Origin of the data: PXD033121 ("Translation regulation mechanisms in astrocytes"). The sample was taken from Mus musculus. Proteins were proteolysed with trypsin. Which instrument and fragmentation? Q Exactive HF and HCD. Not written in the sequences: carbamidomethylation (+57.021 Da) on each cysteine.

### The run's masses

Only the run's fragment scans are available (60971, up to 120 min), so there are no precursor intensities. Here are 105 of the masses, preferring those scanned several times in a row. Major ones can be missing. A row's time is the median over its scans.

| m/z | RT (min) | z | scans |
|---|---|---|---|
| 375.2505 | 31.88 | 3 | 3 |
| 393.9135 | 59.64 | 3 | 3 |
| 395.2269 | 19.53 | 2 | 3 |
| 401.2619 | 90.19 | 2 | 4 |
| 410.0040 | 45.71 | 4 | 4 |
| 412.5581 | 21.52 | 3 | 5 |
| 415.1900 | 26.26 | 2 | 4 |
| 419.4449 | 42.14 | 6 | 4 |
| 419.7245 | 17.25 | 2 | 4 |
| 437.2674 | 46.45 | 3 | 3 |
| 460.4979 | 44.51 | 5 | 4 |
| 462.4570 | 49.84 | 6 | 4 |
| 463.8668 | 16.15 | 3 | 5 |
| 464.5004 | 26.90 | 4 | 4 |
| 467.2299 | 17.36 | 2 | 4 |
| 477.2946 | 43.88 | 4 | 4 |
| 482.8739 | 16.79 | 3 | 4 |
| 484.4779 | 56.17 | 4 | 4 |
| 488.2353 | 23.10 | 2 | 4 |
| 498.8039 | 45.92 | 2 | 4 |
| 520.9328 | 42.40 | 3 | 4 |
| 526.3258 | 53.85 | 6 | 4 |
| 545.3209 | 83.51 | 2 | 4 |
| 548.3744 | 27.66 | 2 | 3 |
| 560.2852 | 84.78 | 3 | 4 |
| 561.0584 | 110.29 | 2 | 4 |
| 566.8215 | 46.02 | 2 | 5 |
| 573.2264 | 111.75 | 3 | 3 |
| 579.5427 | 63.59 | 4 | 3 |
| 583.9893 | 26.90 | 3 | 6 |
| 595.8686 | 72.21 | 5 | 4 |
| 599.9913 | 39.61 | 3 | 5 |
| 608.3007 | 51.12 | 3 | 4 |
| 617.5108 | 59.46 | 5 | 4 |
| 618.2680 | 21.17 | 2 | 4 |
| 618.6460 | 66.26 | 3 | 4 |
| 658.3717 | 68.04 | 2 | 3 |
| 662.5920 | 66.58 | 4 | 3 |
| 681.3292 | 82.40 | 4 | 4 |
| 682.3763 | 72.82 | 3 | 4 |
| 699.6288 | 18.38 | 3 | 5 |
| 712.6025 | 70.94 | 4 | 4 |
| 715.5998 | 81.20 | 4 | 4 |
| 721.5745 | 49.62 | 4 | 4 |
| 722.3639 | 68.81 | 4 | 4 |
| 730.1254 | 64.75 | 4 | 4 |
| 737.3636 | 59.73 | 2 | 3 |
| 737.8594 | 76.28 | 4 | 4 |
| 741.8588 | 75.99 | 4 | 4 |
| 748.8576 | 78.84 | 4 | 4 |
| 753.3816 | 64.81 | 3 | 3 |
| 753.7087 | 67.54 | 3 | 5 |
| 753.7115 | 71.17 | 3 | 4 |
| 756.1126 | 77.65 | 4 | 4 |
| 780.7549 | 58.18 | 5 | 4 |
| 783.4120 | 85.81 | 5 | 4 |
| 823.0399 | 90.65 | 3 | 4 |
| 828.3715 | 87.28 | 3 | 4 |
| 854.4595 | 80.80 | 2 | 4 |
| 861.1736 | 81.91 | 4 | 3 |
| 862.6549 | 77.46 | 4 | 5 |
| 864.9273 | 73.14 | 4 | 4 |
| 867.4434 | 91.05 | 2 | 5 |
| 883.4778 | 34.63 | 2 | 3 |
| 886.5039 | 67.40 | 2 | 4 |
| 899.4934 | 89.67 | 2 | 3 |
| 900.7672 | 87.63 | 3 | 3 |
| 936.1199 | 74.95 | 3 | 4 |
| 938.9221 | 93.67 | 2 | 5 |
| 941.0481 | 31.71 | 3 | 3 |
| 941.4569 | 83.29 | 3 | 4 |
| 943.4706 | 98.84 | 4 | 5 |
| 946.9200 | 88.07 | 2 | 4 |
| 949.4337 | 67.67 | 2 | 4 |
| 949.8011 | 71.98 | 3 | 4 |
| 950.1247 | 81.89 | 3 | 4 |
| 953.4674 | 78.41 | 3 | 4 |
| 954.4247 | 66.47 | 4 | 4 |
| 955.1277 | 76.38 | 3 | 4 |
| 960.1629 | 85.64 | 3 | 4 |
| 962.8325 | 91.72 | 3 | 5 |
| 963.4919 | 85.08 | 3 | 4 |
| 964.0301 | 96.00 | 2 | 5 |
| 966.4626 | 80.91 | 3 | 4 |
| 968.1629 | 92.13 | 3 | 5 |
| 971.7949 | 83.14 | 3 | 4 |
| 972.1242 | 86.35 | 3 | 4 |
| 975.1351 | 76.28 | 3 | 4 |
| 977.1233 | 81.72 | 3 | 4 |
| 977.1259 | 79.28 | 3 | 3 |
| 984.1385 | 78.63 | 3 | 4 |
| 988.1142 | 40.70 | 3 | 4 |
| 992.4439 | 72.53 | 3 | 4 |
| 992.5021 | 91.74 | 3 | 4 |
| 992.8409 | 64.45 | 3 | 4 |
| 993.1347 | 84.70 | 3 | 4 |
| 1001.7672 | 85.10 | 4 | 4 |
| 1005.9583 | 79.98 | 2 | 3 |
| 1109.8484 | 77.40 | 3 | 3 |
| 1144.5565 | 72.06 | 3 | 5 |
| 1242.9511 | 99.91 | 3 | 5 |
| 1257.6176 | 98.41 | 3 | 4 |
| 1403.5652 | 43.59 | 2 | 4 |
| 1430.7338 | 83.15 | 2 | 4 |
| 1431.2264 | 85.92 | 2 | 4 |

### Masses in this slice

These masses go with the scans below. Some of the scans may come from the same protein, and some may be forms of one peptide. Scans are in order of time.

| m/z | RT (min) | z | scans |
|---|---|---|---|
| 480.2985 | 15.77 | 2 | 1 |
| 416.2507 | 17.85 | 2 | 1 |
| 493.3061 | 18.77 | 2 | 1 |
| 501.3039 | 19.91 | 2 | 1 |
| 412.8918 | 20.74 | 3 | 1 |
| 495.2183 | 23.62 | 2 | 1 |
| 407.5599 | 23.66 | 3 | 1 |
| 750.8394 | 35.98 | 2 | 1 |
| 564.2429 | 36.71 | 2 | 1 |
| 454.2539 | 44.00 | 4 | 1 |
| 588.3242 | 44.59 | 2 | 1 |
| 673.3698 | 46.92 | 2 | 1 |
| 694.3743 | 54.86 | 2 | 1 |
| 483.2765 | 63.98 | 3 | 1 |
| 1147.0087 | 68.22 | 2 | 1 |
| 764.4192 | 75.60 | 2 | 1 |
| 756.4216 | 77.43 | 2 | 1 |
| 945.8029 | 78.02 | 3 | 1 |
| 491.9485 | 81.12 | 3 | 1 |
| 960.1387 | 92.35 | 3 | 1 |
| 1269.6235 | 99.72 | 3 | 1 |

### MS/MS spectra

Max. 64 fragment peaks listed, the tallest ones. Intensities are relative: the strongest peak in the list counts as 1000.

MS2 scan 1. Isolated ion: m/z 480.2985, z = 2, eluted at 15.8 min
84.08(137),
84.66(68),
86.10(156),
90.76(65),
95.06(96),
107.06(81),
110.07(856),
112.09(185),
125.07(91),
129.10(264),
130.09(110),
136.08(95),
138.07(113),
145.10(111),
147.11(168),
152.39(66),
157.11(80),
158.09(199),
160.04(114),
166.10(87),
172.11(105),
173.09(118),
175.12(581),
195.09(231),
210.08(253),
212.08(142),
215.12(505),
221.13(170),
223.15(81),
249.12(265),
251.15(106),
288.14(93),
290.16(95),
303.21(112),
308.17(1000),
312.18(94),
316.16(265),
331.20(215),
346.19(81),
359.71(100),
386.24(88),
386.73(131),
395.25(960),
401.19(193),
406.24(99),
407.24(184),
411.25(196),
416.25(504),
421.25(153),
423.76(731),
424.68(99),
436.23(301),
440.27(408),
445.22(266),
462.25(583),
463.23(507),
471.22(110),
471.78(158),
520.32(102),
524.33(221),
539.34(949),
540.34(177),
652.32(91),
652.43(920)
Putative peptide: LGHLVHRK (prob. 99%)
Marked peaks:
84.08(137) (imm. K-NH3),
84.66(68) (none),
86.10(156) (imm. L/I),
90.76(65) (none),
95.06(96) (none),
107.06(81) (none),
110.07(856) (imm. H),
112.09(185) (imm. R-NH3),
125.07(91) (none),
129.10(264) (y1-H2O),
130.09(110) (y1-NH3),
136.08(95) (none),
138.07(113) (none),
145.10(111) (none),
147.11(168) (y1),
152.39(66) (none),
157.11(80) (none),
158.09(199) (none),
160.04(114) (none),
166.10(87) (none),
172.11(105) (none),
173.09(118) (none),
175.12(581) (none),
195.09(231) (internal GH),
210.08(253) (none),
212.08(142) (none),
215.12(505) (none),
221.13(170) (none),
223.15(81) (internal HL-CO),
249.12(265) (none),
251.15(106) (internal HL),
288.14(93) (none),
290.16(95) (b3-H2O),
303.21(112) (y2),
308.17(1000) (b3),
312.18(94) (none),
316.16(265) (none),
331.20(215) (none),
346.19(81) (none),
359.71(100) (none),
386.24(88) (none),
386.73(131) (y6-NH3++),
395.25(960) (y6++),
401.19(193) (none),
406.24(99) (none),
407.24(184) (b7++),
411.25(196) (none),
416.25(504) (none),
421.25(153) (b4),
423.76(731) (y7++),
424.68(99) (none),
436.23(301) (none),
440.27(408) (y3),
445.22(266) (none),
462.25(583) (none),
463.23(507) (none),
471.22(110) (none),
471.78(158) (p-NH3++),
520.32(102) (b5),
524.33(221) (none),
539.34(949) (y4),
540.34(177) (none),
652.32(91) (none),
652.43(920) (y5)

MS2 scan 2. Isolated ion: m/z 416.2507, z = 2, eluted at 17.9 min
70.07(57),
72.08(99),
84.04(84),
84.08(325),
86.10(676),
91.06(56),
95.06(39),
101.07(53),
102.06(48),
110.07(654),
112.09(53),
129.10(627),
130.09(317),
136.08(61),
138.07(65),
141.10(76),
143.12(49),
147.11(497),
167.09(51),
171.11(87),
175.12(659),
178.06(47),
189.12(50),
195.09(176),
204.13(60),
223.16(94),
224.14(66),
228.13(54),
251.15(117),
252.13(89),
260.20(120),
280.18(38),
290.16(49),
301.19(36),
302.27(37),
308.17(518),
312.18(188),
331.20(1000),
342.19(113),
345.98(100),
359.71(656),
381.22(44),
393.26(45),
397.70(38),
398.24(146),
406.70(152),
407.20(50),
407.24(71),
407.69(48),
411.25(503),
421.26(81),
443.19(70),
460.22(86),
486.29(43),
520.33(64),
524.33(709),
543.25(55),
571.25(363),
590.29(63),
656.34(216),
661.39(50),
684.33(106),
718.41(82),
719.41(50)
Compared with scan 1, the neutral mass is about 128.10 Da lighter. Recurring here: that scan's b3, b4 and b5. Shifted by that mass, divided by the ion's charge: that scan's y2 to 175.12 (y1 here), y3 to 312.18 (y2 here), y4 to 411.25 (y3 here), y5 to 524.33 (y4 here), y6++ to 331.20 (y5++ here).
Putative peptide: LGHLVHR (prob. 99%)
Marked peaks:
70.07(57) (none),
72.08(99) (imm. V),
84.04(84) (none),
84.08(325) (none),
86.10(676) (imm. L/I),
91.06(56) (none),
95.06(39) (none),
101.07(53) (none),
102.06(48) (none),
110.07(654) (imm. H),
112.09(53) (imm. R-NH3),
129.10(627) (none),
130.09(317) (none),
136.08(61) (none),
138.07(65) (none),
141.10(76) (none),
143.12(49) (a2),
147.11(497) (none),
167.09(51) (internal GH-CO),
171.11(87) (b2),
175.12(659) (y1),
178.06(47) (none),
189.12(50) (none),
195.09(176) (internal GH),
204.13(60) (none),
223.16(94) (internal HL-CO),
224.14(66) (none),
228.13(54) (none),
251.15(117) (internal HL),
252.13(89) (none),
260.20(120) (none),
280.18(38) (a3),
290.16(49) (b3-H2O),
301.19(36) (none),
302.27(37) (none),
308.17(518) (b3),
312.18(188) (y2),
331.20(1000) (y5++),
342.19(113) (none),
345.98(100) (none),
359.71(656) (y6++),
381.22(44) (none),
393.26(45) (a4),
397.70(38) (none),
398.24(146) (none),
406.70(152) (none),
407.20(50) (none),
407.24(71) (p-H2O++),
407.69(48) (none),
411.25(503) (y3),
421.26(81) (b4),
443.19(70) (none),
460.22(86) (none),
486.29(43) (none),
520.33(64) (b5),
524.33(709) (y4),
543.25(55) (none),
571.25(363) (none),
590.29(63) (none),
656.34(216) (none),
661.39(50) (y5),
684.33(106) (none),
718.41(82) (y6),
719.41(50) (none)

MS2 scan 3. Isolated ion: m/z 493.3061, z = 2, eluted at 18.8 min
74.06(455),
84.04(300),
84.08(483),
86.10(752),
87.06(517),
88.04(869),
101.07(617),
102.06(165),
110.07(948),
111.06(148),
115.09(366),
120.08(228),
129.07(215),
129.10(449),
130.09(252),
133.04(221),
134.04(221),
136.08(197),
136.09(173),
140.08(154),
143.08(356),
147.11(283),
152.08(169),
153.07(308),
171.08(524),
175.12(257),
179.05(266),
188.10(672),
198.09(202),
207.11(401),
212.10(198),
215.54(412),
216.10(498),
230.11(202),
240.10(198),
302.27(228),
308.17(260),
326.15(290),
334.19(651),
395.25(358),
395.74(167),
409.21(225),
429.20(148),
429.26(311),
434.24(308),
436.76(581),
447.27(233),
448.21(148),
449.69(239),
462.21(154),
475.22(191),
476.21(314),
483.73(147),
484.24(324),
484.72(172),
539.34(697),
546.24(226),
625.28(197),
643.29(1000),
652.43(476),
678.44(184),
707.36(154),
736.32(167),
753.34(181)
Putative peptide: (+26.02)-LGHLVHRK (prob. 40%)
Marked peaks:
74.06(455) (none),
84.04(300) (none),
84.08(483) (imm. K-NH3),
86.10(752) (imm. L/I),
87.06(517) (none),
88.04(869) (none),
101.07(617) (none),
102.06(165) (none),
110.07(948) (imm. H),
111.06(148) (none),
115.09(366) (none),
120.08(228) (none),
129.07(215) (none),
129.10(449) (y1-H2O),
130.09(252) (y1-NH3),
133.04(221) (none),
134.04(221) (none),
136.08(197) (none),
136.09(173) (none),
140.08(154) (none),
143.08(356) (none),
147.11(283) (y1),
152.08(169) (none),
153.07(308) (none),
171.08(524) (none),
175.12(257) (none),
179.05(266) (none),
188.10(672) (none),
198.09(202) (none),
207.11(401) (none),
212.10(198) (none),
215.54(412) (none),
216.10(498) (none),
230.11(202) (none),
240.10(198) (none),
302.27(228) (none),
308.17(260) (internal GHL),
326.15(290) (none),
334.19(651) (b3),
395.25(358) (y6++),
395.74(167) (none),
409.21(225) (none),
429.20(148) (none),
429.26(311) (b4-H2O),
434.24(308) (none),
436.76(581) (none),
447.27(233) (b4),
448.21(148) (none),
449.69(239) (none),
462.21(154) (none),
475.22(191) (none),
476.21(314) (none),
483.73(147) (none),
484.24(324) (none),
484.72(172) (none),
539.34(697) (y4),
546.24(226) (none),
625.28(197) (none),
643.29(1000) (none),
652.43(476) (y5),
678.44(184) (none),
707.36(154) (none),
736.32(167) (none),
753.34(181) (none)

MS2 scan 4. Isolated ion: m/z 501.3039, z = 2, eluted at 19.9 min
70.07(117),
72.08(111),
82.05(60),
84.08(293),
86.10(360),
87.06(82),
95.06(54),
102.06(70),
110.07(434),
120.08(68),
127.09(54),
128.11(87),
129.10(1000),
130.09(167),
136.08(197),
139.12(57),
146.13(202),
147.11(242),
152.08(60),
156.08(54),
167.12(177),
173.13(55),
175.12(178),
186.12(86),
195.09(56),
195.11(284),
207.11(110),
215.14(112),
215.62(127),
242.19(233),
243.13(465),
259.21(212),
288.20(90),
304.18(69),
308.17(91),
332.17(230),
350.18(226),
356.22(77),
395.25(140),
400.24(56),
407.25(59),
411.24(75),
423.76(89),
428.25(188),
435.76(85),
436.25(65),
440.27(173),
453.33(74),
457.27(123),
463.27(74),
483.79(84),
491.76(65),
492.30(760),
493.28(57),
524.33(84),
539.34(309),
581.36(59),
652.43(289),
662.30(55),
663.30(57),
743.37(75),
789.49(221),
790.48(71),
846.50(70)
Relative to scan 1, this peptide measures about 42.01 Da heavier. The peaks in common include that scan's y1, y3, y4, y5, y6++ and y7++. Shifted by that mass, divided by the ion's charge: scan 1's b3 to 350.18, b4 to 463.27, b7++ to 428.25.
Putative peptide: (+42.01)-LGHLVHRK (prob. 85%)
Marked peaks:
70.07(117) (none),
72.08(111) (imm. V),
82.05(60) (none),
84.08(293) (imm. K-NH3),
86.10(360) (imm. L/I),
87.06(82) (none),
95.06(54) (none),
102.06(70) (none),
110.07(434) (imm. H),
120.08(68) (none),
127.09(54) (none),
128.11(87) (a1),
129.10(1000) (y1-H2O),
130.09(167) (y1-NH3),
136.08(197) (none),
139.12(57) (none),
146.13(202) (none),
147.11(242) (y1),
152.08(60) (none),
156.08(54) (none),
167.12(177) (none),
173.13(55) (none),
175.12(178) (none),
186.12(86) (none),
195.09(56) (internal GH),
195.11(284) (b2-H2O),
207.11(110) (none),
215.14(112) (none),
215.62(127) (none),
242.19(233) (none),
243.13(465) (none),
259.21(212) (none),
288.20(90) (none),
304.18(69) (none),
308.17(91) (internal GHL),
332.17(230) (b3-H2O),
350.18(226) (b3),
356.22(77) (none),
395.25(140) (y6++),
400.24(56) (none),
407.25(59) (none),
411.24(75) (none),
423.76(89) (y7++),
428.25(188) (b7++),
435.76(85) (none),
436.25(65) (none),
440.27(173) (y3),
453.33(74) (none),
457.27(123) (none),
463.27(74) (b4),
483.79(84) (none),
491.76(65) (none),
492.30(760) (p-H2O++),
493.28(57) (none),
524.33(84) (none),
539.34(309) (y4),
581.36(59) (none),
652.43(289) (y5),
662.30(55) (none),
663.30(57) (none),
743.37(75) (none),
789.49(221) (y6),
790.48(71) (none),
846.50(70) (y7)

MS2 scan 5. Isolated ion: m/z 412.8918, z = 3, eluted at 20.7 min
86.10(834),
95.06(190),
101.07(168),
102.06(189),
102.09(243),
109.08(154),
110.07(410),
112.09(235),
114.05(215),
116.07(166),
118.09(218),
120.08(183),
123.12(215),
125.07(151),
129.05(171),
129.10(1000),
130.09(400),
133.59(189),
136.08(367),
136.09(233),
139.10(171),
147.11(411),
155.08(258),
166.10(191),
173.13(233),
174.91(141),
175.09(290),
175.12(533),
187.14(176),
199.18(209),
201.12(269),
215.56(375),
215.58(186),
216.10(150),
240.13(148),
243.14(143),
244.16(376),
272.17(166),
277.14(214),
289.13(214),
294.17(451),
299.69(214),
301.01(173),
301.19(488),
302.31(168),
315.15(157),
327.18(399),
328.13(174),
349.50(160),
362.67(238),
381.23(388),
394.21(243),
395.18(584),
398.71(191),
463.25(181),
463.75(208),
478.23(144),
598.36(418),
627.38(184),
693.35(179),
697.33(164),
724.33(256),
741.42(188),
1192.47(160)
Putative peptide: RHW(+15.99)GGNVLGPK (prob. 75%)
Marked peaks:
86.10(834) (imm. L/I),
95.06(190) (none),
101.07(168) (none),
102.06(189) (none),
102.09(243) (none),
109.08(154) (none),
110.07(410) (imm. H),
112.09(235) (imm. R-NH3),
114.05(215) (none),
116.07(166) (none),
118.09(218) (none),
120.08(183) (none),
123.12(215) (none),
125.07(151) (none),
129.05(171) (none),
129.10(1000) (y1-H2O),
130.09(400) (y1-NH3),
133.59(189) (none),
136.08(367) (none),
136.09(233) (none),
139.10(171) (none),
147.11(411) (y1),
155.08(258) (none),
166.10(191) (none),
173.13(233) (none),
174.91(141) (none),
175.09(290) (none),
175.12(533) (none),
187.14(176) (none),
199.18(209) (none),
201.12(269) (none),
215.56(375) (none),
215.58(186) (none),
216.10(150) (none),
240.13(148) (none),
243.14(143) (none),
244.16(376) (y2),
272.17(166) (none),
277.14(214) (b4++),
289.13(214) (none),
294.17(451) (b2),
299.69(214) (none),
301.01(173) (none),
301.19(488) (y3),
302.31(168) (none),
315.15(157) (none),
327.18(399) (none),
328.13(174) (none),
349.50(160) (none),
362.67(238) (b6++),
381.23(388) (none),
394.21(243) (none),
395.18(584) (none),
398.71(191) (none),
463.25(181) (none),
463.75(208) (none),
478.23(144) (b3-H2O),
598.36(418) (none),
627.38(184) (y6),
693.35(179) (none),
697.33(164) (none),
724.33(256) (b6),
741.42(188) (y8),
1192.47(160) (none)

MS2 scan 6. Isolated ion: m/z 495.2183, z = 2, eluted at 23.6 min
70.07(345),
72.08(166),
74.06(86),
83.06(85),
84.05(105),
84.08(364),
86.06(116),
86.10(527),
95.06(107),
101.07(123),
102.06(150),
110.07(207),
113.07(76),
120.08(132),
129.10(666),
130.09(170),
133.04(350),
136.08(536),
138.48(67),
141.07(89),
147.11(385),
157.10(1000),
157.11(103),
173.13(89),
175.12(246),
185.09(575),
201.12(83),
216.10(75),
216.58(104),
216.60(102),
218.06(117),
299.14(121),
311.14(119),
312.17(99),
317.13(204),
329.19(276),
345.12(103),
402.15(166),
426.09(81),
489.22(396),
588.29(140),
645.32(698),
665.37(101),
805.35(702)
Putative peptide: (+26.02)-SACGVCPGR (prob. 85%)
Marked peaks:
70.07(345) (imm. P),
72.08(166) (imm. V),
74.06(86) (none),
83.06(85) (none),
84.05(105) (none),
84.08(364) (none),
86.06(116) (a1),
86.10(527) (none),
95.06(107) (none),
101.07(123) (none),
102.06(150) (none),
110.07(207) (none),
113.07(76) (none),
120.08(132) (none),
129.10(666) (none),
130.09(170) (none),
133.04(350) (imm. C(cam)),
136.08(536) (none),
138.48(67) (none),
141.07(89) (none),
147.11(385) (none),
157.10(1000) (a2),
157.11(103) (none),
173.13(89) (none),
175.12(246) (y1),
185.09(575) (b2),
201.12(83) (none),
216.10(75) (none),
216.58(104) (none),
216.60(102) (none),
218.06(117) (internal CG),
299.14(121) (none),
311.14(119) (none),
312.17(99) (y3-NH3),
317.13(204) (a3),
329.19(276) (y3),
345.12(103) (b3),
402.15(166) (b4),
426.09(81) (none),
489.22(396) (y4),
588.29(140) (y5),
645.32(698) (y6),
665.37(101) (none),
805.35(702) (y7)

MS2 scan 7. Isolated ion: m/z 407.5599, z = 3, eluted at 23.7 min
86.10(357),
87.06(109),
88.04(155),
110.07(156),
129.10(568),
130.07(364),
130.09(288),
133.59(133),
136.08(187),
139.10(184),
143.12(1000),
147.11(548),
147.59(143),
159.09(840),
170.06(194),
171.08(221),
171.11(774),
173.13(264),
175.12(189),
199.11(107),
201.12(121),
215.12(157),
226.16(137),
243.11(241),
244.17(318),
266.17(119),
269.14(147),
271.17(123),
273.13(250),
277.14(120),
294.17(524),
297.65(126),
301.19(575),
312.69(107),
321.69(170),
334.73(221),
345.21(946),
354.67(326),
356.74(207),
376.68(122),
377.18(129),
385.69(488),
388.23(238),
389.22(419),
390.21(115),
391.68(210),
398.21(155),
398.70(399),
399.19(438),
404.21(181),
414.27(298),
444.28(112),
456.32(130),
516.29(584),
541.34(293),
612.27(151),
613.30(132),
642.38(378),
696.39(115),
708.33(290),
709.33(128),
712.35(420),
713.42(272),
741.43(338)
Putative peptide: RHWGGNVLGPK (prob. 99%)
Marked peaks:
86.10(357) (imm. L/I),
87.06(109) (imm. N),
88.04(155) (none),
110.07(156) (imm. H),
129.10(568) (y1-H2O),
130.07(364) (none),
130.09(288) (y1-NH3),
133.59(133) (none),
136.08(187) (none),
139.10(184) (none),
143.12(1000) (none),
147.11(548) (y1),
147.59(143) (b2++),
159.09(840) (imm. W),
170.06(194) (none),
171.08(221) (none),
171.11(774) (none),
173.13(264) (none),
175.12(189) (none),
199.11(107) (none),
201.12(121) (none),
215.12(157) (none),
226.16(137) (y2-H2O),
243.11(241) (none),
244.17(318) (y2),
266.17(119) (a2),
269.14(147) (b4++),
271.17(123) (none),
273.13(250) (none),
277.14(120) (b2-NH3),
294.17(524) (b2),
297.65(126) (b5++),
301.19(575) (y3),
312.69(107) (none),
321.69(170) (none),
334.73(221) (none),
345.21(946) (none),
354.67(326) (b6++),
356.74(207) (none),
376.68(122) (none),
377.18(129) (none),
385.69(488) (none),
388.23(238) (none),
389.22(419) (none),
390.21(115) (none),
391.68(210) (none),
398.21(155) (none),
398.70(399) (none),
399.19(438) (none),
404.21(181) (b7++),
414.27(298) (y4),
444.28(112) (none),
456.32(130) (none),
516.29(584) (none),
541.34(293) (none),
612.27(151) (none),
613.30(132) (none),
642.38(378) (none),
696.39(115) (none),
708.33(290) (b6),
709.33(128) (none),
712.35(420) (none),
713.42(272) (none),
741.43(338) (y8)

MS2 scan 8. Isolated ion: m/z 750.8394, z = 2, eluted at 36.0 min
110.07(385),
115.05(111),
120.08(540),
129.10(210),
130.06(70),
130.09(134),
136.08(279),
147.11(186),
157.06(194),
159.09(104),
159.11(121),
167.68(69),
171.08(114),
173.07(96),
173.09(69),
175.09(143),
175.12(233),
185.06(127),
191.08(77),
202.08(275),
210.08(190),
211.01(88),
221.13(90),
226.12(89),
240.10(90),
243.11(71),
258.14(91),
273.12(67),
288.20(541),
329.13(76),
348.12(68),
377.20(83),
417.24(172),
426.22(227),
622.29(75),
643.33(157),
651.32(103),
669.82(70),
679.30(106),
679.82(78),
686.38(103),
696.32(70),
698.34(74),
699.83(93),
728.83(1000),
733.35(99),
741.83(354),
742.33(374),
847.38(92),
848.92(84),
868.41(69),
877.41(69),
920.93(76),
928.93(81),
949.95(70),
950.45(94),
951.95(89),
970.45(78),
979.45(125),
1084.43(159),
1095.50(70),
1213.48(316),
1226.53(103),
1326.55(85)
Putative peptide: (+42.01)-TNYNDRYDEIR (prob. 85%)
Marked peaks:
110.07(385) (none),
115.05(111) (none),
120.08(540) (none),
129.10(210) (none),
130.06(70) (none),
130.09(134) (none),
136.08(279) (imm. Y),
147.11(186) (none),
157.06(194) (none),
159.09(104) (none),
159.11(121) (none),
167.68(69) (none),
171.08(114) (none),
173.07(96) (none),
173.09(69) (none),
175.09(143) (none),
175.12(233) (y1),
185.06(127) (none),
191.08(77) (none),
202.08(275) (none),
210.08(190) (none),
211.01(88) (none),
221.13(90) (none),
226.12(89) (none),
240.10(90) (b2-H2O),
243.11(71) (none),
258.14(91) (none),
273.12(67) (none),
288.20(541) (y2),
329.13(76) (none),
348.12(68) (none),
377.20(83) (none),
417.24(172) (y3),
426.22(227) (y6++),
622.29(75) (y9++),
643.33(157) (none),
651.32(103) (none),
669.82(70) (none),
679.30(106) (y10++),
679.82(78) (none),
686.38(103) (none),
696.32(70) (none),
698.34(74) (none),
699.83(93) (none),
728.83(1000) (none),
733.35(99) (none),
741.83(354) (p-H2O++),
742.33(374) (p-NH3++),
847.38(92) (none),
848.92(84) (none),
868.41(69) (none),
877.41(69) (none),
920.93(76) (none),
928.93(81) (none),
949.95(70) (none),
950.45(94) (none),
951.95(89) (none),
970.45(78) (none),
979.45(125) (none),
1084.43(159) (b8),
1095.50(70) (none),
1213.48(316) (b9),
1226.53(103) (y9-NH3),
1326.55(85) (b10)

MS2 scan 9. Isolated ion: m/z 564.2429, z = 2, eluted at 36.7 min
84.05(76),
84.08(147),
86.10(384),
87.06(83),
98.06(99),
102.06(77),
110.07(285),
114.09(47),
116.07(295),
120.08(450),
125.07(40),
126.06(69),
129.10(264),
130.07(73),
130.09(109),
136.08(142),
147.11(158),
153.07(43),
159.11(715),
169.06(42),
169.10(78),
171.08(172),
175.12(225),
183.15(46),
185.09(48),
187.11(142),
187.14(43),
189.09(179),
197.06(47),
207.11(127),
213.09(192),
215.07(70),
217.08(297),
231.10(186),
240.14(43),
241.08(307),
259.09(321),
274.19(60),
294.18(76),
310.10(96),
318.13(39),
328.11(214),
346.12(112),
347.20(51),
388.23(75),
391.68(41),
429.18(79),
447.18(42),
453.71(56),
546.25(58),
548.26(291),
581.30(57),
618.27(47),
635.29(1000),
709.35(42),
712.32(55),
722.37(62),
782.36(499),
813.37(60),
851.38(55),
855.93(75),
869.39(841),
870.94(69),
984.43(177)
Putative peptide: (+42.01)-TDSFSCNVR (prob. 85%)
Marked peaks:
84.05(76) (none),
84.08(147) (none),
86.10(384) (none),
87.06(83) (imm. N),
98.06(99) (none),
102.06(77) (none),
110.07(285) (none),
114.09(47) (none),
116.07(295) (a1),
120.08(450) (imm. F),
125.07(40) (none),
126.06(69) (none),
129.10(264) (none),
130.07(73) (none),
130.09(109) (none),
136.08(142) (none),
147.11(158) (none),
153.07(43) (none),
159.11(715) (none),
169.06(42) (none),
169.10(78) (none),
171.08(172) (none),
175.12(225) (y1),
183.15(46) (none),
185.09(48) (none),
187.11(142) (none),
187.14(43) (none),
189.09(179) (none),
197.06(47) (none),
207.11(127) (none),
213.09(192) (none),
215.07(70) (none),
217.08(297) (none),
231.10(186) (a2),
240.14(43) (none),
241.08(307) (b2-H2O),
259.09(321) (b2),
274.19(60) (y2),
294.18(76) (none),
310.10(96) (none),
318.13(39) (a3),
328.11(214) (b3-H2O),
346.12(112) (b3),
347.20(51) (none),
388.23(75) (y3),
391.68(41) (y6++),
429.18(79) (none),
447.18(42) (none),
453.71(56) (none),
546.25(58) (none),
548.26(291) (y4),
581.30(57) (none),
618.27(47) (y5-NH3),
635.29(1000) (y5),
709.35(42) (none),
712.32(55) (none),
722.37(62) (none),
782.36(499) (y6),
813.37(60) (none),
851.38(55) (y7-H2O),
855.93(75) (none),
869.39(841) (y7),
870.94(69) (none),
984.43(177) (y8)

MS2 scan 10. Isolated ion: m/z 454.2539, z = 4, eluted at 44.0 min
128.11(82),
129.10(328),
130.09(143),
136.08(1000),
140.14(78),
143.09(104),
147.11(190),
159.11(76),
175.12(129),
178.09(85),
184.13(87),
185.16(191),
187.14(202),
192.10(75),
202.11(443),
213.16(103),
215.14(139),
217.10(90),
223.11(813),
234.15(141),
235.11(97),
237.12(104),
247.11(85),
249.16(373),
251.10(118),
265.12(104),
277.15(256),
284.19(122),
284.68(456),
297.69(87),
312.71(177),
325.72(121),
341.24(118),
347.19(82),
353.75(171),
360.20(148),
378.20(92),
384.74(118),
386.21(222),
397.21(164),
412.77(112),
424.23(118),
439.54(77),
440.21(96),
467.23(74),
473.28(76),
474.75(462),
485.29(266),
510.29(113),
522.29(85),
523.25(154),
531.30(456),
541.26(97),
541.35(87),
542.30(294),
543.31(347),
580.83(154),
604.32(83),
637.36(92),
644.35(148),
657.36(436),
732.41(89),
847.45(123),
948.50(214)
Putative peptide: YLYTLVITDKEKAEK (prob. 99%)
Marked peaks:
128.11(82) (none),
129.10(328) (y1-H2O),
130.09(143) (y1-NH3),
136.08(1000) (imm. Y),
140.14(78) (none),
143.09(104) (none),
147.11(190) (y1),
159.11(76) (none),
175.12(129) (none),
178.09(85) (none),
184.13(87) (none),
185.16(191) (none),
187.14(202) (none),
192.10(75) (none),
202.11(443) (none),
213.16(103) (none),
215.14(139) (none),
217.10(90) (none),
223.11(813) (none),
234.15(141) (none),
235.11(97) (none),
237.12(104) (none),
247.11(85) (none),
249.16(373) (a2),
251.10(118) (none),
265.12(104) (none),
277.15(256) (b2),
284.19(122) (none),
284.68(456) (none),
297.69(87) (none),
312.71(177) (none),
325.72(121) (none),
341.24(118) (none),
347.19(82) (y3),
353.75(171) (none),
360.20(148) (none),
378.20(92) (internal LYT),
384.74(118) (none),
386.21(222) (none),
397.21(164) (none),
412.77(112) (none),
424.23(118) (y7++),
439.54(77) (none),
440.21(96) (b3),
467.23(74) (none),
473.28(76) (none),
474.75(462) (y8++),
485.29(266) (none),
510.29(113) (none),
522.29(85) (y9-H2O++),
523.25(154) (b4-H2O),
531.30(456) (y9++),
541.26(97) (b4),
541.35(87) (none),
542.30(294) (none),
543.31(347) (none),
580.83(154) (y10++),
604.32(83) (y5),
637.36(92) (none),
644.35(148) (none),
657.36(436) (none),
732.41(89) (y6),
847.45(123) (y7),
948.50(214) (y8)

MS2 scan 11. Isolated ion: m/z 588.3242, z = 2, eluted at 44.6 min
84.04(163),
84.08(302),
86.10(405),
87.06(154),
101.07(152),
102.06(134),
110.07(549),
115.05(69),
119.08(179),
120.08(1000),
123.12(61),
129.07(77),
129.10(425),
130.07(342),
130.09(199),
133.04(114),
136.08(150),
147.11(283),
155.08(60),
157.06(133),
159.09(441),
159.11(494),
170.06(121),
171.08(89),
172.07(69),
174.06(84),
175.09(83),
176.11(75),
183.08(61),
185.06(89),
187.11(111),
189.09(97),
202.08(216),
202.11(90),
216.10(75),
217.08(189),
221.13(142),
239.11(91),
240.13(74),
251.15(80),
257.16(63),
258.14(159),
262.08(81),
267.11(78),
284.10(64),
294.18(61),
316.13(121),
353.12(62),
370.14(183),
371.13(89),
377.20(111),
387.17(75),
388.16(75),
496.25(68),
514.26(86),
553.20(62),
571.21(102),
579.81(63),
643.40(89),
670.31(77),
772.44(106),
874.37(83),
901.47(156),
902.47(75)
Putative peptide: (+42.01)-RAFLIEEQK (prob. 30%)
Marked peaks:
84.04(163) (imm. E-H2O),
84.08(302) (imm. K-NH3),
86.10(405) (imm. L/I),
87.06(154) (none),
101.07(152) (imm. Q),
102.06(134) (imm. E),
110.07(549) (none),
115.05(69) (none),
119.08(179) (none),
120.08(1000) (imm. F),
123.12(61) (none),
129.07(77) (none),
129.10(425) (y1-H2O),
130.07(342) (none),
130.09(199) (y1-NH3),
133.04(114) (none),
136.08(150) (none),
147.11(283) (y1),
155.08(60) (none),
157.06(133) (none),
159.09(441) (none),
159.11(494) (none),
170.06(121) (none),
171.08(89) (none),
172.07(69) (none),
174.06(84) (none),
175.09(83) (none),
176.11(75) (none),
183.08(61) (none),
185.06(89) (none),
187.11(111) (none),
189.09(97) (none),
202.08(216) (none),
202.11(90) (none),
216.10(75) (none),
217.08(189) (none),
221.13(142) (none),
239.11(91) (none),
240.13(74) (none),
251.15(80) (none),
257.16(63) (y2-H2O),
258.14(159) (y2-NH3),
262.08(81) (none),
267.11(78) (none),
284.10(64) (none),
294.18(61) (none),
316.13(121) (none),
353.12(62) (none),
370.14(183) (none),
371.13(89) (none),
377.20(111) (none),
387.17(75) (none),
388.16(75) (none),
496.25(68) (none),
514.26(86) (none),
553.20(62) (none),
571.21(102) (none),
579.81(63) (p-NH3++),
643.40(89) (b5),
670.31(77) (none),
772.44(106) (b6),
874.37(83) (none),
901.47(156) (b7),
902.47(75) (none)

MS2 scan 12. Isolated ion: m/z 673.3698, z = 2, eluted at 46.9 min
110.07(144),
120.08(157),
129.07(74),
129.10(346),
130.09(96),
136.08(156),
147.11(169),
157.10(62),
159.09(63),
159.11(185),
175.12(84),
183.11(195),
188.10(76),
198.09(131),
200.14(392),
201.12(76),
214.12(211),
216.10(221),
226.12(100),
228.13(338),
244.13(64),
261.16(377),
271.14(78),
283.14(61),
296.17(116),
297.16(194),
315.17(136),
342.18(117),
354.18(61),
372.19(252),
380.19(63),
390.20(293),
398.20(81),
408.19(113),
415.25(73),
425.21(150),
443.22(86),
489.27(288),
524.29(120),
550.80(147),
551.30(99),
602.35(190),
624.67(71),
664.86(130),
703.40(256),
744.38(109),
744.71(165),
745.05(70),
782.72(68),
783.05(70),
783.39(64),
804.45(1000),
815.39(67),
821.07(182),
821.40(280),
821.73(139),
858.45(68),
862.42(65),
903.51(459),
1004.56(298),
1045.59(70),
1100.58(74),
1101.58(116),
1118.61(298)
Putative peptide: AGVNTVTTLVENK (prob. 99%)
Marked peaks:
110.07(144) (none),
120.08(157) (none),
129.07(74) (b2),
129.10(346) (y1-H2O),
130.09(96) (y1-NH3),
136.08(156) (none),
147.11(169) (y1),
157.10(62) (internal GV),
159.09(63) (none),
159.11(185) (none),
175.12(84) (none),
183.11(195) (internal TV-H2O),
188.10(76) (internal NT-CO),
198.09(131) (internal NT-H2O),
200.14(392) (a3),
201.12(76) (internal TV),
214.12(211) (internal VN),
216.10(221) (internal NT),
226.12(100) (none),
228.13(338) (b3),
244.13(64) (y2-NH3),
261.16(377) (y2),
271.14(78) (internal GVN),
283.14(61) (none),
296.17(116) (none),
297.16(194) (internal VNT-H2O),
315.17(136) (internal VNT),
342.18(117) (b4),
354.18(61) (none),
372.19(252) (y3-H2O),
380.19(63) (none),
390.20(293) (y3),
398.20(81) (none),
408.19(113) (none),
415.25(73) (internal VTTL),
425.21(150) (b5-H2O),
443.22(86) (b5),
489.27(288) (y4),
524.29(120) (b6-H2O),
550.80(147) (y10-H2O++),
551.30(99) (y10-NH3++),
602.35(190) (y5),
624.67(71) (none),
664.86(130) (p-NH3++),
703.40(256) (y6),
744.38(109) (b8),
744.71(165) (none),
745.05(70) (none),
782.72(68) (none),
783.05(70) (none),
783.39(64) (none),
804.45(1000) (y7),
815.39(67) (none),
821.07(182) (none),
821.40(280) (none),
821.73(139) (none),
858.45(68) (none),
862.42(65) (none),
903.51(459) (y8),
1004.56(298) (y9),
1045.59(70) (none),
1100.58(74) (none),
1101.58(116) (y10-NH3),
1118.61(298) (y10)

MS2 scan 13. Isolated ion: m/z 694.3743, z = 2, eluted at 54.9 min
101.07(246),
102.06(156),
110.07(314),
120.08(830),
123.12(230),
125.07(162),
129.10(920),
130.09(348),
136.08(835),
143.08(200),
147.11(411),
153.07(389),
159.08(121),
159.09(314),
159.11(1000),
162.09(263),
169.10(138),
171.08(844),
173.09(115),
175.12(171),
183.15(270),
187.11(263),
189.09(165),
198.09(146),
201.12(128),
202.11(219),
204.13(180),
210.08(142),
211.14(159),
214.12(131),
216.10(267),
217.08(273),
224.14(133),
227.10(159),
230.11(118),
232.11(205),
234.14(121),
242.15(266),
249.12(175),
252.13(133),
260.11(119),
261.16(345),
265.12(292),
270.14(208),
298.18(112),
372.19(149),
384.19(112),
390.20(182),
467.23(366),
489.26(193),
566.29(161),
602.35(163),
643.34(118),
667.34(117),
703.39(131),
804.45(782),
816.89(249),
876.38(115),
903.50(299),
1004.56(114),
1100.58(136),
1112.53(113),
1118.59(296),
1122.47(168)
Against scan 12, this peptide measures about 42.01 Da heavier. Shared peaks include scan 12's y3, y4, y5, y6, y7, y8, y9 and y10. Moved by the same mass: that scan's b2 to 171.08, b3 to 270.14, b4 to 384.19.
Putative peptide: (+42.01)-AGVNTVTTLVENK (prob. 85%)
Marked peaks:
101.07(246) (none),
102.06(156) (imm. E),
110.07(314) (none),
120.08(830) (none),
123.12(230) (none),
125.07(162) (none),
129.10(920) (y1-H2O),
130.09(348) (y1-NH3),
136.08(835) (none),
143.08(200) (a2),
147.11(411) (y1),
153.07(389) (b2-H2O),
159.08(121) (none),
159.09(314) (none),
159.11(1000) (none),
162.09(263) (none),
169.10(138) (none),
171.08(844) (b2),
173.09(115) (none),
175.12(171) (none),
183.15(270) (none),
187.11(263) (none),
189.09(165) (none),
198.09(146) (none),
201.12(128) (none),
202.11(219) (none),
204.13(180) (none),
210.08(142) (none),
211.14(159) (none),
214.12(131) (none),
216.10(267) (none),
217.08(273) (none),
224.14(133) (none),
227.10(159) (none),
230.11(118) (none),
232.11(205) (none),
234.14(121) (none),
242.15(266) (a3),
249.12(175) (none),
252.13(133) (b3-H2O),
260.11(119) (none),
261.16(345) (y2),
265.12(292) (none),
270.14(208) (b3),
298.18(112) (none),
372.19(149) (y3-H2O),
384.19(112) (b4),
390.20(182) (y3),
467.23(366) (b5-H2O),
489.26(193) (y4),
566.29(161) (b6-H2O),
602.35(163) (y5),
643.34(118) (none),
667.34(117) (b7-H2O),
703.39(131) (y6),
804.45(782) (y7),
816.89(249) (none),
876.38(115) (none),
903.50(299) (y8),
1004.56(114) (y9),
1100.58(136) (y10-H2O),
1112.53(113) (none),
1118.59(296) (y10),
1122.47(168) (none)

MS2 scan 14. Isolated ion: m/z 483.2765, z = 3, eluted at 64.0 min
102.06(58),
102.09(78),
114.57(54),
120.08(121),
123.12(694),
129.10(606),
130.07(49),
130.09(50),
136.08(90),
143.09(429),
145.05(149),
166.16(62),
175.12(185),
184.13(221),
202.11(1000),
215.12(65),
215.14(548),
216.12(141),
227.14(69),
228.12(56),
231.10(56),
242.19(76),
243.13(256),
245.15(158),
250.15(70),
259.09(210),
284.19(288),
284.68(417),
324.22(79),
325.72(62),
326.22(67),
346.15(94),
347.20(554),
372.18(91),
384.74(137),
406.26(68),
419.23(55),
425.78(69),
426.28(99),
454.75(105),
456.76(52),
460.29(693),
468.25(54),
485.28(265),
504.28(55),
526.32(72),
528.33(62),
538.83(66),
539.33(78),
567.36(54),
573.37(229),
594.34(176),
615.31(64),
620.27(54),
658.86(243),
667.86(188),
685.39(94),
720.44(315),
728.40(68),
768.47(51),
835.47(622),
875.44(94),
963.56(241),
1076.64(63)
Putative peptide: IEEIKDFLLTAR (prob. 99%)
Marked peaks:
102.06(58) (imm. E),
102.09(78) (none),
114.57(54) (none),
120.08(121) (imm. F),
123.12(694) (none),
129.10(606) (none),
130.07(49) (none),
130.09(50) (none),
136.08(90) (none),
143.09(429) (none),
145.05(149) (none),
166.16(62) (none),
175.12(185) (y1),
184.13(221) (none),
202.11(1000) (none),
215.12(65) (none),
215.14(548) (a2),
216.12(141) (none),
227.14(69) (none),
228.12(56) (none),
231.10(56) (internal EE-CO),
242.19(76) (internal IK),
243.13(256) (b2),
245.15(158) (none),
250.15(70) (none),
259.09(210) (internal EE),
284.19(288) (none),
284.68(417) (none),
324.22(79) (none),
325.72(62) (none),
326.22(67) (none),
346.15(94) (none),
347.20(554) (y3),
372.18(91) (b3),
384.74(137) (none),
406.26(68) (none),
419.23(55) (none),
425.78(69) (none),
426.28(99) (none),
454.75(105) (none),
456.76(52) (none),
460.29(693) (y4),
468.25(54) (none),
485.28(265) (none),
504.28(55) (internal IKDF),
526.32(72) (none),
528.33(62) (none),
538.83(66) (y9++),
539.33(78) (y9++ iso1),
567.36(54) (none),
573.37(229) (y5),
594.34(176) (y10-H2O++),
615.31(64) (none),
620.27(54) (none),
658.86(243) (y11-H2O++),
667.86(188) (y11++),
685.39(94) (none),
720.44(315) (y6),
728.40(68) (none),
768.47(51) (none),
835.47(622) (y7),
875.44(94) (b7),
963.56(241) (y8),
1076.64(63) (y9)

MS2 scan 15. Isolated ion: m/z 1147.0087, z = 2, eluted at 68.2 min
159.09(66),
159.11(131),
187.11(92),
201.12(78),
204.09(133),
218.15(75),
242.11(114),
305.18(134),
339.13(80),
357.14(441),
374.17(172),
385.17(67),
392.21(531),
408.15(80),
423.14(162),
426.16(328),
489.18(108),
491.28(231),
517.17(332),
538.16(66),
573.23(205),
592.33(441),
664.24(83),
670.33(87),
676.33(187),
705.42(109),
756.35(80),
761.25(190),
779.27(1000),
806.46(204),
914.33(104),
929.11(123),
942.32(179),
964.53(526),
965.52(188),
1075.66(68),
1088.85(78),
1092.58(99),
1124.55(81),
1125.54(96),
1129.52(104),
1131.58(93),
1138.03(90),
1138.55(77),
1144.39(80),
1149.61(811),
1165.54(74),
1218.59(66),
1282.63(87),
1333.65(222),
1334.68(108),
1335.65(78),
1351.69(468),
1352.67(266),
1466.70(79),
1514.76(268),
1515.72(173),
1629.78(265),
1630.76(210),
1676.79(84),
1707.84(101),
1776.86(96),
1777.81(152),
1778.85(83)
Putative peptide: NDPYAM(+15.99)DYWGQGTSVTVSSAK (prob. 80%)
Marked peaks:
159.09(66) (imm. W),
159.11(131) (none),
187.11(92) (none),
201.12(78) (y2-NH3),
204.09(133) (none),
218.15(75) (y2),
242.11(114) (none),
305.18(134) (y3),
339.13(80) (none),
357.14(441) (none),
374.17(172) (none),
385.17(67) (none),
392.21(531) (y4),
408.15(80) (none),
423.14(162) (none),
426.16(328) (none),
489.18(108) (none),
491.28(231) (y5),
517.17(332) (none),
538.16(66) (none),
573.23(205) (none),
592.33(441) (y6),
664.24(83) (none),
670.33(87) (none),
676.33(187) (none),
705.42(109) (none),
756.35(80) (none),
761.25(190) (none),
779.27(1000) (none),
806.46(204) (none),
914.33(104) (none),
929.11(123) (none),
942.32(179) (none),
964.53(526) (none),
965.52(188) (none),
1075.66(68) (none),
1088.85(78) (none),
1092.58(99) (none),
1124.55(81) (none),
1125.54(96) (none),
1129.52(104) (none),
1131.58(93) (none),
1138.03(90) (none),
1138.55(77) (none),
1144.39(80) (none),
1149.61(811) (none),
1165.54(74) (none),
1218.59(66) (none),
1282.63(87) (none),
1333.65(222) (none),
1334.68(108) (none),
1335.65(78) (none),
1351.69(468) (none),
1352.67(266) (none),
1466.70(79) (none),
1514.76(268) (none),
1515.72(173) (none),
1629.78(265) (none),
1630.76(210) (none),
1676.79(84) (none),
1707.84(101) (none),
1776.86(96) (none),
1777.81(152) (none),
1778.85(83) (none)

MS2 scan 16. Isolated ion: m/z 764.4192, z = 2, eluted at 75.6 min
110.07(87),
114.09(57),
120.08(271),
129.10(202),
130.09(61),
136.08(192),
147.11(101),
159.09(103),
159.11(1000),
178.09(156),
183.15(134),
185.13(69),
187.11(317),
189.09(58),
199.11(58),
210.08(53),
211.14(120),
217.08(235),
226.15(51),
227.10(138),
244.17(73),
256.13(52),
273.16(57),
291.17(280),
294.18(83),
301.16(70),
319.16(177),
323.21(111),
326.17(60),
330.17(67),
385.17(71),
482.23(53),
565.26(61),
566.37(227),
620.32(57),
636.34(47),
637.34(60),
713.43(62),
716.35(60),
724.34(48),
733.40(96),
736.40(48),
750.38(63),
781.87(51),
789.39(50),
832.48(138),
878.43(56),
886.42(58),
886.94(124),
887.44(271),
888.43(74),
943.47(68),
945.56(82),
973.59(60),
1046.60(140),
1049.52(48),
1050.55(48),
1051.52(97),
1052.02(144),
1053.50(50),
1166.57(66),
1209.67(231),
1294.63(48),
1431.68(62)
Putative peptide: (+42.01)-YLYTLVITDKEK (prob. 75%)
Marked peaks:
110.07(87) (none),
114.09(57) (none),
120.08(271) (none),
129.10(202) (y1-H2O),
130.09(61) (y1-NH3),
136.08(192) (imm. Y),
147.11(101) (y1),
159.09(103) (none),
159.11(1000) (none),
178.09(156) (a1),
183.15(134) (none),
185.13(69) (none),
187.11(317) (none),
189.09(58) (none),
199.11(58) (none),
210.08(53) (none),
211.14(120) (none),
217.08(235) (none),
226.15(51) (none),
227.10(138) (none),
244.17(73) (none),
256.13(52) (none),
273.16(57) (none),
291.17(280) (a2),
294.18(83) (none),
301.16(70) (b2-H2O),
319.16(177) (b2),
323.21(111) (none),
326.17(60) (none),
330.17(67) (internal ITD),
385.17(71) (none),
482.23(53) (b3),
565.26(61) (b4-H2O),
566.37(227) (none),
620.32(57) (y5),
636.34(47) (none),
637.34(60) (none),
713.43(62) (none),
716.35(60) (none),
724.34(48) (none),
733.40(96) (y6),
736.40(48) (none),
750.38(63) (none),
781.87(51) (none),
789.39(50) (none),
832.48(138) (y7),
878.43(56) (none),
886.42(58) (none),
886.94(124) (none),
887.44(271) (none),
888.43(74) (none),
943.47(68) (none),
945.56(82) (y8),
973.59(60) (none),
1046.60(140) (y9),
1049.52(48) (none),
1050.55(48) (none),
1051.52(97) (none),
1052.02(144) (none),
1053.50(50) (none),
1166.57(66) (none),
1209.67(231) (y10),
1294.63(48) (none),
1431.68(62) (none)

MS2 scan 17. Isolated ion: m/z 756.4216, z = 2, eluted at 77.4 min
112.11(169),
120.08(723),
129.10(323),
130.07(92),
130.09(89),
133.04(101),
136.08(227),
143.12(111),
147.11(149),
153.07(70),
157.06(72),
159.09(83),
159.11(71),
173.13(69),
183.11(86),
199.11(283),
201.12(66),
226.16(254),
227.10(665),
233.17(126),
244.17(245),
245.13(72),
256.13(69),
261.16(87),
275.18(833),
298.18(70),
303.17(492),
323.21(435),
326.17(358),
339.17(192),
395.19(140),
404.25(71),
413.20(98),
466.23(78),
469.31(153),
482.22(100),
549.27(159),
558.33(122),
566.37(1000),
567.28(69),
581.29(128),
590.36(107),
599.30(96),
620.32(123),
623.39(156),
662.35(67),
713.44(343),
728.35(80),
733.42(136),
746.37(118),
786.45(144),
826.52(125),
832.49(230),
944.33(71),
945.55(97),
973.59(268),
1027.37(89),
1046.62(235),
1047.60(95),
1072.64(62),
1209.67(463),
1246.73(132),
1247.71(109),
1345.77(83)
Putative peptide: (+26.02)-YLYTLVITDKEK (prob. 75%)
Marked peaks:
112.11(169) (none),
120.08(723) (none),
129.10(323) (y1-H2O),
130.07(92) (none),
130.09(89) (y1-NH3),
133.04(101) (none),
136.08(227) (imm. Y),
143.12(111) (none),
147.11(149) (y1),
153.07(70) (none),
157.06(72) (none),
159.09(83) (none),
159.11(71) (none),
173.13(69) (none),
183.11(86) (none),
199.11(283) (none),
201.12(66) (none),
226.16(254) (none),
227.10(665) (none),
233.17(126) (none),
244.17(245) (none),
245.13(72) (none),
256.13(69) (none),
261.16(87) (none),
275.18(833) (a2),
298.18(70) (none),
303.17(492) (b2),
323.21(435) (none),
326.17(358) (none),
339.17(192) (none),
395.19(140) (none),
404.25(71) (y3),
413.20(98) (none),
466.23(78) (b3),
469.31(153) (none),
482.22(100) (none),
549.27(159) (b4-H2O),
558.33(122) (none),
566.37(1000) (none),
567.28(69) (b4),
581.29(128) (none),
590.36(107) (none),
599.30(96) (none),
620.32(123) (y5),
623.39(156) (none),
662.35(67) (b5-H2O),
713.44(343) (none),
728.35(80) (none),
733.42(136) (y6),
746.37(118) (none),
786.45(144) (none),
826.52(125) (none),
832.49(230) (y7),
944.33(71) (none),
945.55(97) (y8),
973.59(268) (none),
1027.37(89) (none),
1046.62(235) (y9),
1047.60(95) (none),
1072.64(62) (none),
1209.67(463) (y10),
1246.73(132) (none),
1247.71(109) (none),
1345.77(83) (none)

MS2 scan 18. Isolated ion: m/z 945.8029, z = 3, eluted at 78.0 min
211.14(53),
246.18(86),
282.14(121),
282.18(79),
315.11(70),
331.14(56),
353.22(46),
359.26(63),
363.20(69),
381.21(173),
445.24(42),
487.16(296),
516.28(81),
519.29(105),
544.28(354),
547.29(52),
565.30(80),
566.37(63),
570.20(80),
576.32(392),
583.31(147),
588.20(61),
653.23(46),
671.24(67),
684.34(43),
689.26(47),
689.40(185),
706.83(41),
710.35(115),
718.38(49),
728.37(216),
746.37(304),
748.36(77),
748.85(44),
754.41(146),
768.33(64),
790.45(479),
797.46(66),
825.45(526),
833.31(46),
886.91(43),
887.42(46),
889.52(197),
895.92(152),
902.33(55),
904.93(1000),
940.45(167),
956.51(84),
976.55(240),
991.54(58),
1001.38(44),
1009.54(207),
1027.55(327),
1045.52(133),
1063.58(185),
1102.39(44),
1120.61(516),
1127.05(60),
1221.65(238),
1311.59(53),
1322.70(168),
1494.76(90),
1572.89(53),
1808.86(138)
Putative peptide: TTPPSVYPLAPGCGDTTGSSVTLGCLVK (prob. 99%)
Marked peaks:
211.14(53) (internal PL),
246.18(86) (y2),
282.14(121) (b3-H2O),
282.18(79) (internal PLA),
315.11(70) (internal PGC),
331.14(56) (internal LGC),
353.22(46) (none),
359.26(63) (y3),
363.20(69) (none),
381.21(173) (internal PPSV),
445.24(42) (internal YPLA),
487.16(296) (internal PGCGD),
516.28(81) (none),
519.29(105) (y4),
544.28(354) (internal PPSVY),
547.29(52) (none),
565.30(80) (b6-H2O),
566.37(63) (none),
570.20(80) (none),
576.32(392) (y5),
583.31(147) (b6),
588.20(61) (internal PGCGDT),
653.23(46) (none),
671.24(67) (none),
684.34(43) (none),
689.26(47) (none),
689.40(185) (y6),
706.83(41) (none),
710.35(115) (y14-H2O++),
718.38(49) (a7),
728.37(216) (b7-H2O),
746.37(304) (b7),
748.36(77) (none),
748.85(44) (none),
754.41(146) (none),
768.33(64) (none),
790.45(479) (y7),
797.46(66) (none),
825.45(526) (none),
833.31(46) (none),
886.91(43) (none),
887.42(46) (none),
889.52(197) (y8),
895.92(152) (y18-H2O++),
902.33(55) (none),
904.93(1000) (y18++),
940.45(167) (y19++),
956.51(84) (b9),
976.55(240) (y9),
991.54(58) (none),
1001.38(44) (none),
1009.54(207) (b10-H2O),
1027.55(327) (b10),
1045.52(133) (y21++),
1063.58(185) (y10),
1102.39(44) (none),
1120.61(516) (y11),
1127.05(60) (y22++),
1221.65(238) (y12),
1311.59(53) (none),
1322.70(168) (y13),
1494.76(90) (y15),
1572.89(53) (none),
1808.86(138) (y18)

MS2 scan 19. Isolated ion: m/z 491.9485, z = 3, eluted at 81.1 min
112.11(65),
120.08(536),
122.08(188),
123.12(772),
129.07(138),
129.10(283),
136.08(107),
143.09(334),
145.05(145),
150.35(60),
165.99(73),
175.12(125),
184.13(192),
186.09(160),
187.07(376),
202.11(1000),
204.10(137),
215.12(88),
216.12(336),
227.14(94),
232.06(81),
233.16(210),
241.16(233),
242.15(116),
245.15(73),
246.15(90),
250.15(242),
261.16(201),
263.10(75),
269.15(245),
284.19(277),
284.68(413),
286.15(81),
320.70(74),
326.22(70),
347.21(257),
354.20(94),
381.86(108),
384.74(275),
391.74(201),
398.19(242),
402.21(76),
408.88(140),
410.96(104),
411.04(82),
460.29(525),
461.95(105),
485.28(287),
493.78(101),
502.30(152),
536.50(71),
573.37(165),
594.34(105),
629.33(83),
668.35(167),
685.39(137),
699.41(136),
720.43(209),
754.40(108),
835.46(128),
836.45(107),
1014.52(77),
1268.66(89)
Compared with scan 14, this peptide measures about 26.02 Da heavier. Shared peaks include scan 14's y1, y3, y4, y5, y6 and y7. Moved by the same mass: that scan's b2 to 269.15, b3 to 398.19.
Putative peptide: (+26.02)-IEEIKDFLLTAR (prob. 85%)
Marked peaks:
112.11(65) (a1),
120.08(536) (imm. F),
122.08(188) (none),
123.12(772) (none),
129.07(138) (none),
129.10(283) (none),
136.08(107) (none),
143.09(334) (none),
145.05(145) (none),
150.35(60) (none),
165.99(73) (none),
175.12(125) (y1),
184.13(192) (none),
186.09(160) (none),
187.07(376) (none),
202.11(1000) (none),
204.10(137) (none),
215.12(88) (none),
216.12(336) (none),
227.14(94) (none),
232.06(81) (none),
233.16(210) (none),
241.16(233) (a2),
242.15(116) (none),
245.15(73) (none),
246.15(90) (y2),
250.15(242) (none),
261.16(201) (none),
263.10(75) (none),
269.15(245) (b2),
284.19(277) (none),
284.68(413) (none),
286.15(81) (none),
320.70(74) (none),
326.22(70) (none),
347.21(257) (y3),
354.20(94) (none),
381.86(108) (none),
384.74(275) (none),
391.74(201) (none),
398.19(242) (b3),
402.21(76) (none),
408.88(140) (none),
410.96(104) (none),
411.04(82) (none),
460.29(525) (y4),
461.95(105) (none),
485.28(287) (none),
493.78(101) (none),
502.30(152) (none),
536.50(71) (none),
573.37(165) (y5),
594.34(105) (y10-H2O++),
629.33(83) (none),
668.35(167) (none),
685.39(137) (none),
699.41(136) (none),
720.43(209) (y6),
754.40(108) (b6),
835.46(128) (y7),
836.45(107) (none),
1014.52(77) (none),
1268.66(89) (none)

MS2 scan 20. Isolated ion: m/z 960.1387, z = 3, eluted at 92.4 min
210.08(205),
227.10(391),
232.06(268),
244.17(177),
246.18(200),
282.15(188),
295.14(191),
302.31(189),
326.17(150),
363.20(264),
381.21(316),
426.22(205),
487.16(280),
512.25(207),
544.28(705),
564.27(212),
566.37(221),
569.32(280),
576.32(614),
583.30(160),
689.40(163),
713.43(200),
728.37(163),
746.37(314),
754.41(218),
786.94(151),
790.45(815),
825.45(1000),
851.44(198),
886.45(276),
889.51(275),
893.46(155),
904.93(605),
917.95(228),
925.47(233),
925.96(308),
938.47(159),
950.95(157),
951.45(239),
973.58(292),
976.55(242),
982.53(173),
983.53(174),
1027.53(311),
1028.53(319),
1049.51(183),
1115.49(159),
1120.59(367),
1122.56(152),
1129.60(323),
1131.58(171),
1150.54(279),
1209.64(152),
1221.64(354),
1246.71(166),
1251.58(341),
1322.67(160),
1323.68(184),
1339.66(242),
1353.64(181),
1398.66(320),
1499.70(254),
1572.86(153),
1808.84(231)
Putative peptide: not identified

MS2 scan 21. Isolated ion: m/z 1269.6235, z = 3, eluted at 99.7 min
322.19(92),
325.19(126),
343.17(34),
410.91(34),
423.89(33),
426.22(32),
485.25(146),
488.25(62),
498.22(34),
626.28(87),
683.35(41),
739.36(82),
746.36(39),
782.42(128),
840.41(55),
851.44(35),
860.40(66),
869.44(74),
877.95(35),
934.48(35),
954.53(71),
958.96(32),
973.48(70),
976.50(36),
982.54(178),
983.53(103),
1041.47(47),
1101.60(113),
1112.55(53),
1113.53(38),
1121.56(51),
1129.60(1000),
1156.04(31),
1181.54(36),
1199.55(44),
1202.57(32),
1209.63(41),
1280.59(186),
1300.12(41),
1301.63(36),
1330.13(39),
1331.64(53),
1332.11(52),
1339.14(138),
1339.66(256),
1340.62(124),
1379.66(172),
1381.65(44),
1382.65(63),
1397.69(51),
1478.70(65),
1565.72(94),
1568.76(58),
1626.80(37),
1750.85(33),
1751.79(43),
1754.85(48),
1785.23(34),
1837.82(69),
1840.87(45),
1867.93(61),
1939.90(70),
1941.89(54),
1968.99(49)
Putative peptide: DFKKEQGTLTGMNETSATLIAAPQNFT(+79.97)PSM(+15.99)ILQK (prob. 40%); or DFKKEQGTLTGMNETSATLIAAPQNFTPS(+79.97)M(+15.99)ILQK (prob. 5%)
Same sequence; the site is what is uncertain.
Marked peaks, taking the likeliest candidate:
322.19(92) (none),
325.19(126) (none),
343.17(34) (none),
410.91(34) (none),
423.89(33) (none),
426.22(32) (none),
485.25(146) (none),
488.25(62) (none),
498.22(34) (none),
626.28(87) (none),
683.35(41) (none),
739.36(82) (none),
746.36(39) (none),
782.42(128) (none),
840.41(55) (none),
851.44(35) (none),
860.40(66) (none),
869.44(74) (none),
877.95(35) (none),
934.48(35) (none),
954.53(71) (none),
958.96(32) (none),
973.48(70) (none),
976.50(36) (none),
982.54(178) (none),
983.53(103) (none),
1041.47(47) (none),
1101.60(113) (none),
1112.55(53) (none),
1113.53(38) (none),
1121.56(51) (none),
1129.60(1000) (none),
1156.04(31) (none),
1181.54(36) (none),
1199.55(44) (none),
1202.57(32) (none),
1209.63(41) (none),
1280.59(186) (none),
1300.12(41) (none),
1301.63(36) (y23++),
1330.13(39) (y24++),
1331.64(53) (none),
1332.11(52) (none),
1339.14(138) (none),
1339.66(256) (none),
1340.62(124) (none),
1379.66(172) (none),
1381.65(44) (none),
1382.65(63) (none),
1397.69(51) (b26++),
1478.70(65) (none),
1565.72(94) (none),
1568.76(58) (none),
1626.80(37) (none),
1750.85(33) (none),
1751.79(43) (none),
1754.85(48) (y15),
1785.23(34) (none),
1837.82(69) (none),
1840.87(45) (none),
1867.93(61) (y16),
1939.90(70) (b18),
1941.89(54) (none),
1968.99(49) (y17)

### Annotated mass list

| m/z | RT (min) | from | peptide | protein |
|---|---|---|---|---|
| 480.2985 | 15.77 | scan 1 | LGHLVHRK | Rpl7a |
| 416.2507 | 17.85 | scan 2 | LGHLVHR | Rpl7a |
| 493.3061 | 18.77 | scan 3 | (+26.02)-LGHLVHRK (only a guess) | Rpl7a, if the peptide is right |
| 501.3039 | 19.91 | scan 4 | (+42.01)-LGHLVHRK | Rpl7a |
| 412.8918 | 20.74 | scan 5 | RHW(+15.99)GGNVLGPK (uncertain) | Rpl7a, if the peptide is right |
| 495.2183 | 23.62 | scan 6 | (+26.02)-SACGVCPGR | Rpl34 |
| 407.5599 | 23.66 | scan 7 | RHWGGNVLGPK | Rpl7a |
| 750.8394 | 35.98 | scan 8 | (+42.01)-TNYNDRYDEIR | Rpl7a |
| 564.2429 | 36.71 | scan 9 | (+42.01)-TDSFSCNVR | Ighg |
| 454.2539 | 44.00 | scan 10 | YLYTLVITDKEKAEK | Rpl38 |
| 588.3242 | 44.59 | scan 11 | (+42.01)-RAFLIEEQK (only a guess) | Rpl34, if the peptide is right |
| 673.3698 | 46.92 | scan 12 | AGVNTVTTLVENK | Rpl7a |
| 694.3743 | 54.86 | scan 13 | (+42.01)-AGVNTVTTLVENK | Rpl7a |
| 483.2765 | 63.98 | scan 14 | IEEIKDFLLTAR | Rpl38 |
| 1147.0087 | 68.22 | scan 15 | NDPYAM(+15.99)DYWGQGTSVTVSSAK (uncertain) | a variant or close relative of Ighg, if the peptide is right |
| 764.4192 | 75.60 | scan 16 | (+42.01)-YLYTLVITDKEK (uncertain) | Rpl38, if the peptide is right |
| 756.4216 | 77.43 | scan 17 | (+26.02)-YLYTLVITDKEK (uncertain) | Rpl38, if the peptide is right |
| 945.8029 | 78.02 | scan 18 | TTPPSVYPLAPGCGDTTGSSVTLGCLVK | Ighg |
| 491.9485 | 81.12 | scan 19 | (+26.02)-IEEIKDFLLTAR | Rpl38 |
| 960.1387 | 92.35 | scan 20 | not assigned | - |
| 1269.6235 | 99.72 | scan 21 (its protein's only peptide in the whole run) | DFKKEQGTLTGMNETSATLIAAPQNFT(+79.97)PSM(+15.99)ILQK (only a guess) | Ap3b1, if the peptide is right (rests on one peptide) |

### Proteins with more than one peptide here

- Scans 1, 2, 4, 7, 8, 12 and 13: 5 peptides of Large ribosomal subunit protein eL8 (Rpl7a, P12970). These scans cover residues 138-150, 190-197 and 224-245 of its 266 residues. Scans 3 and 5 may belong here too.
- Scans 9 and 18: 2 peptides of Ighg protein (Ighg, Q91Z05). These scans cover residues 140-167 and 446-454 of its 473 residues. Scan 15 may belong here too.
- Scans 10, 14 and 19: 2 peptides of Large ribosomal subunit protein eL38 (Rpl38, Q9JJI8). These scans cover residues 5-16 and 41-55 of its 70 residues. Scans 16 and 17 may belong here too.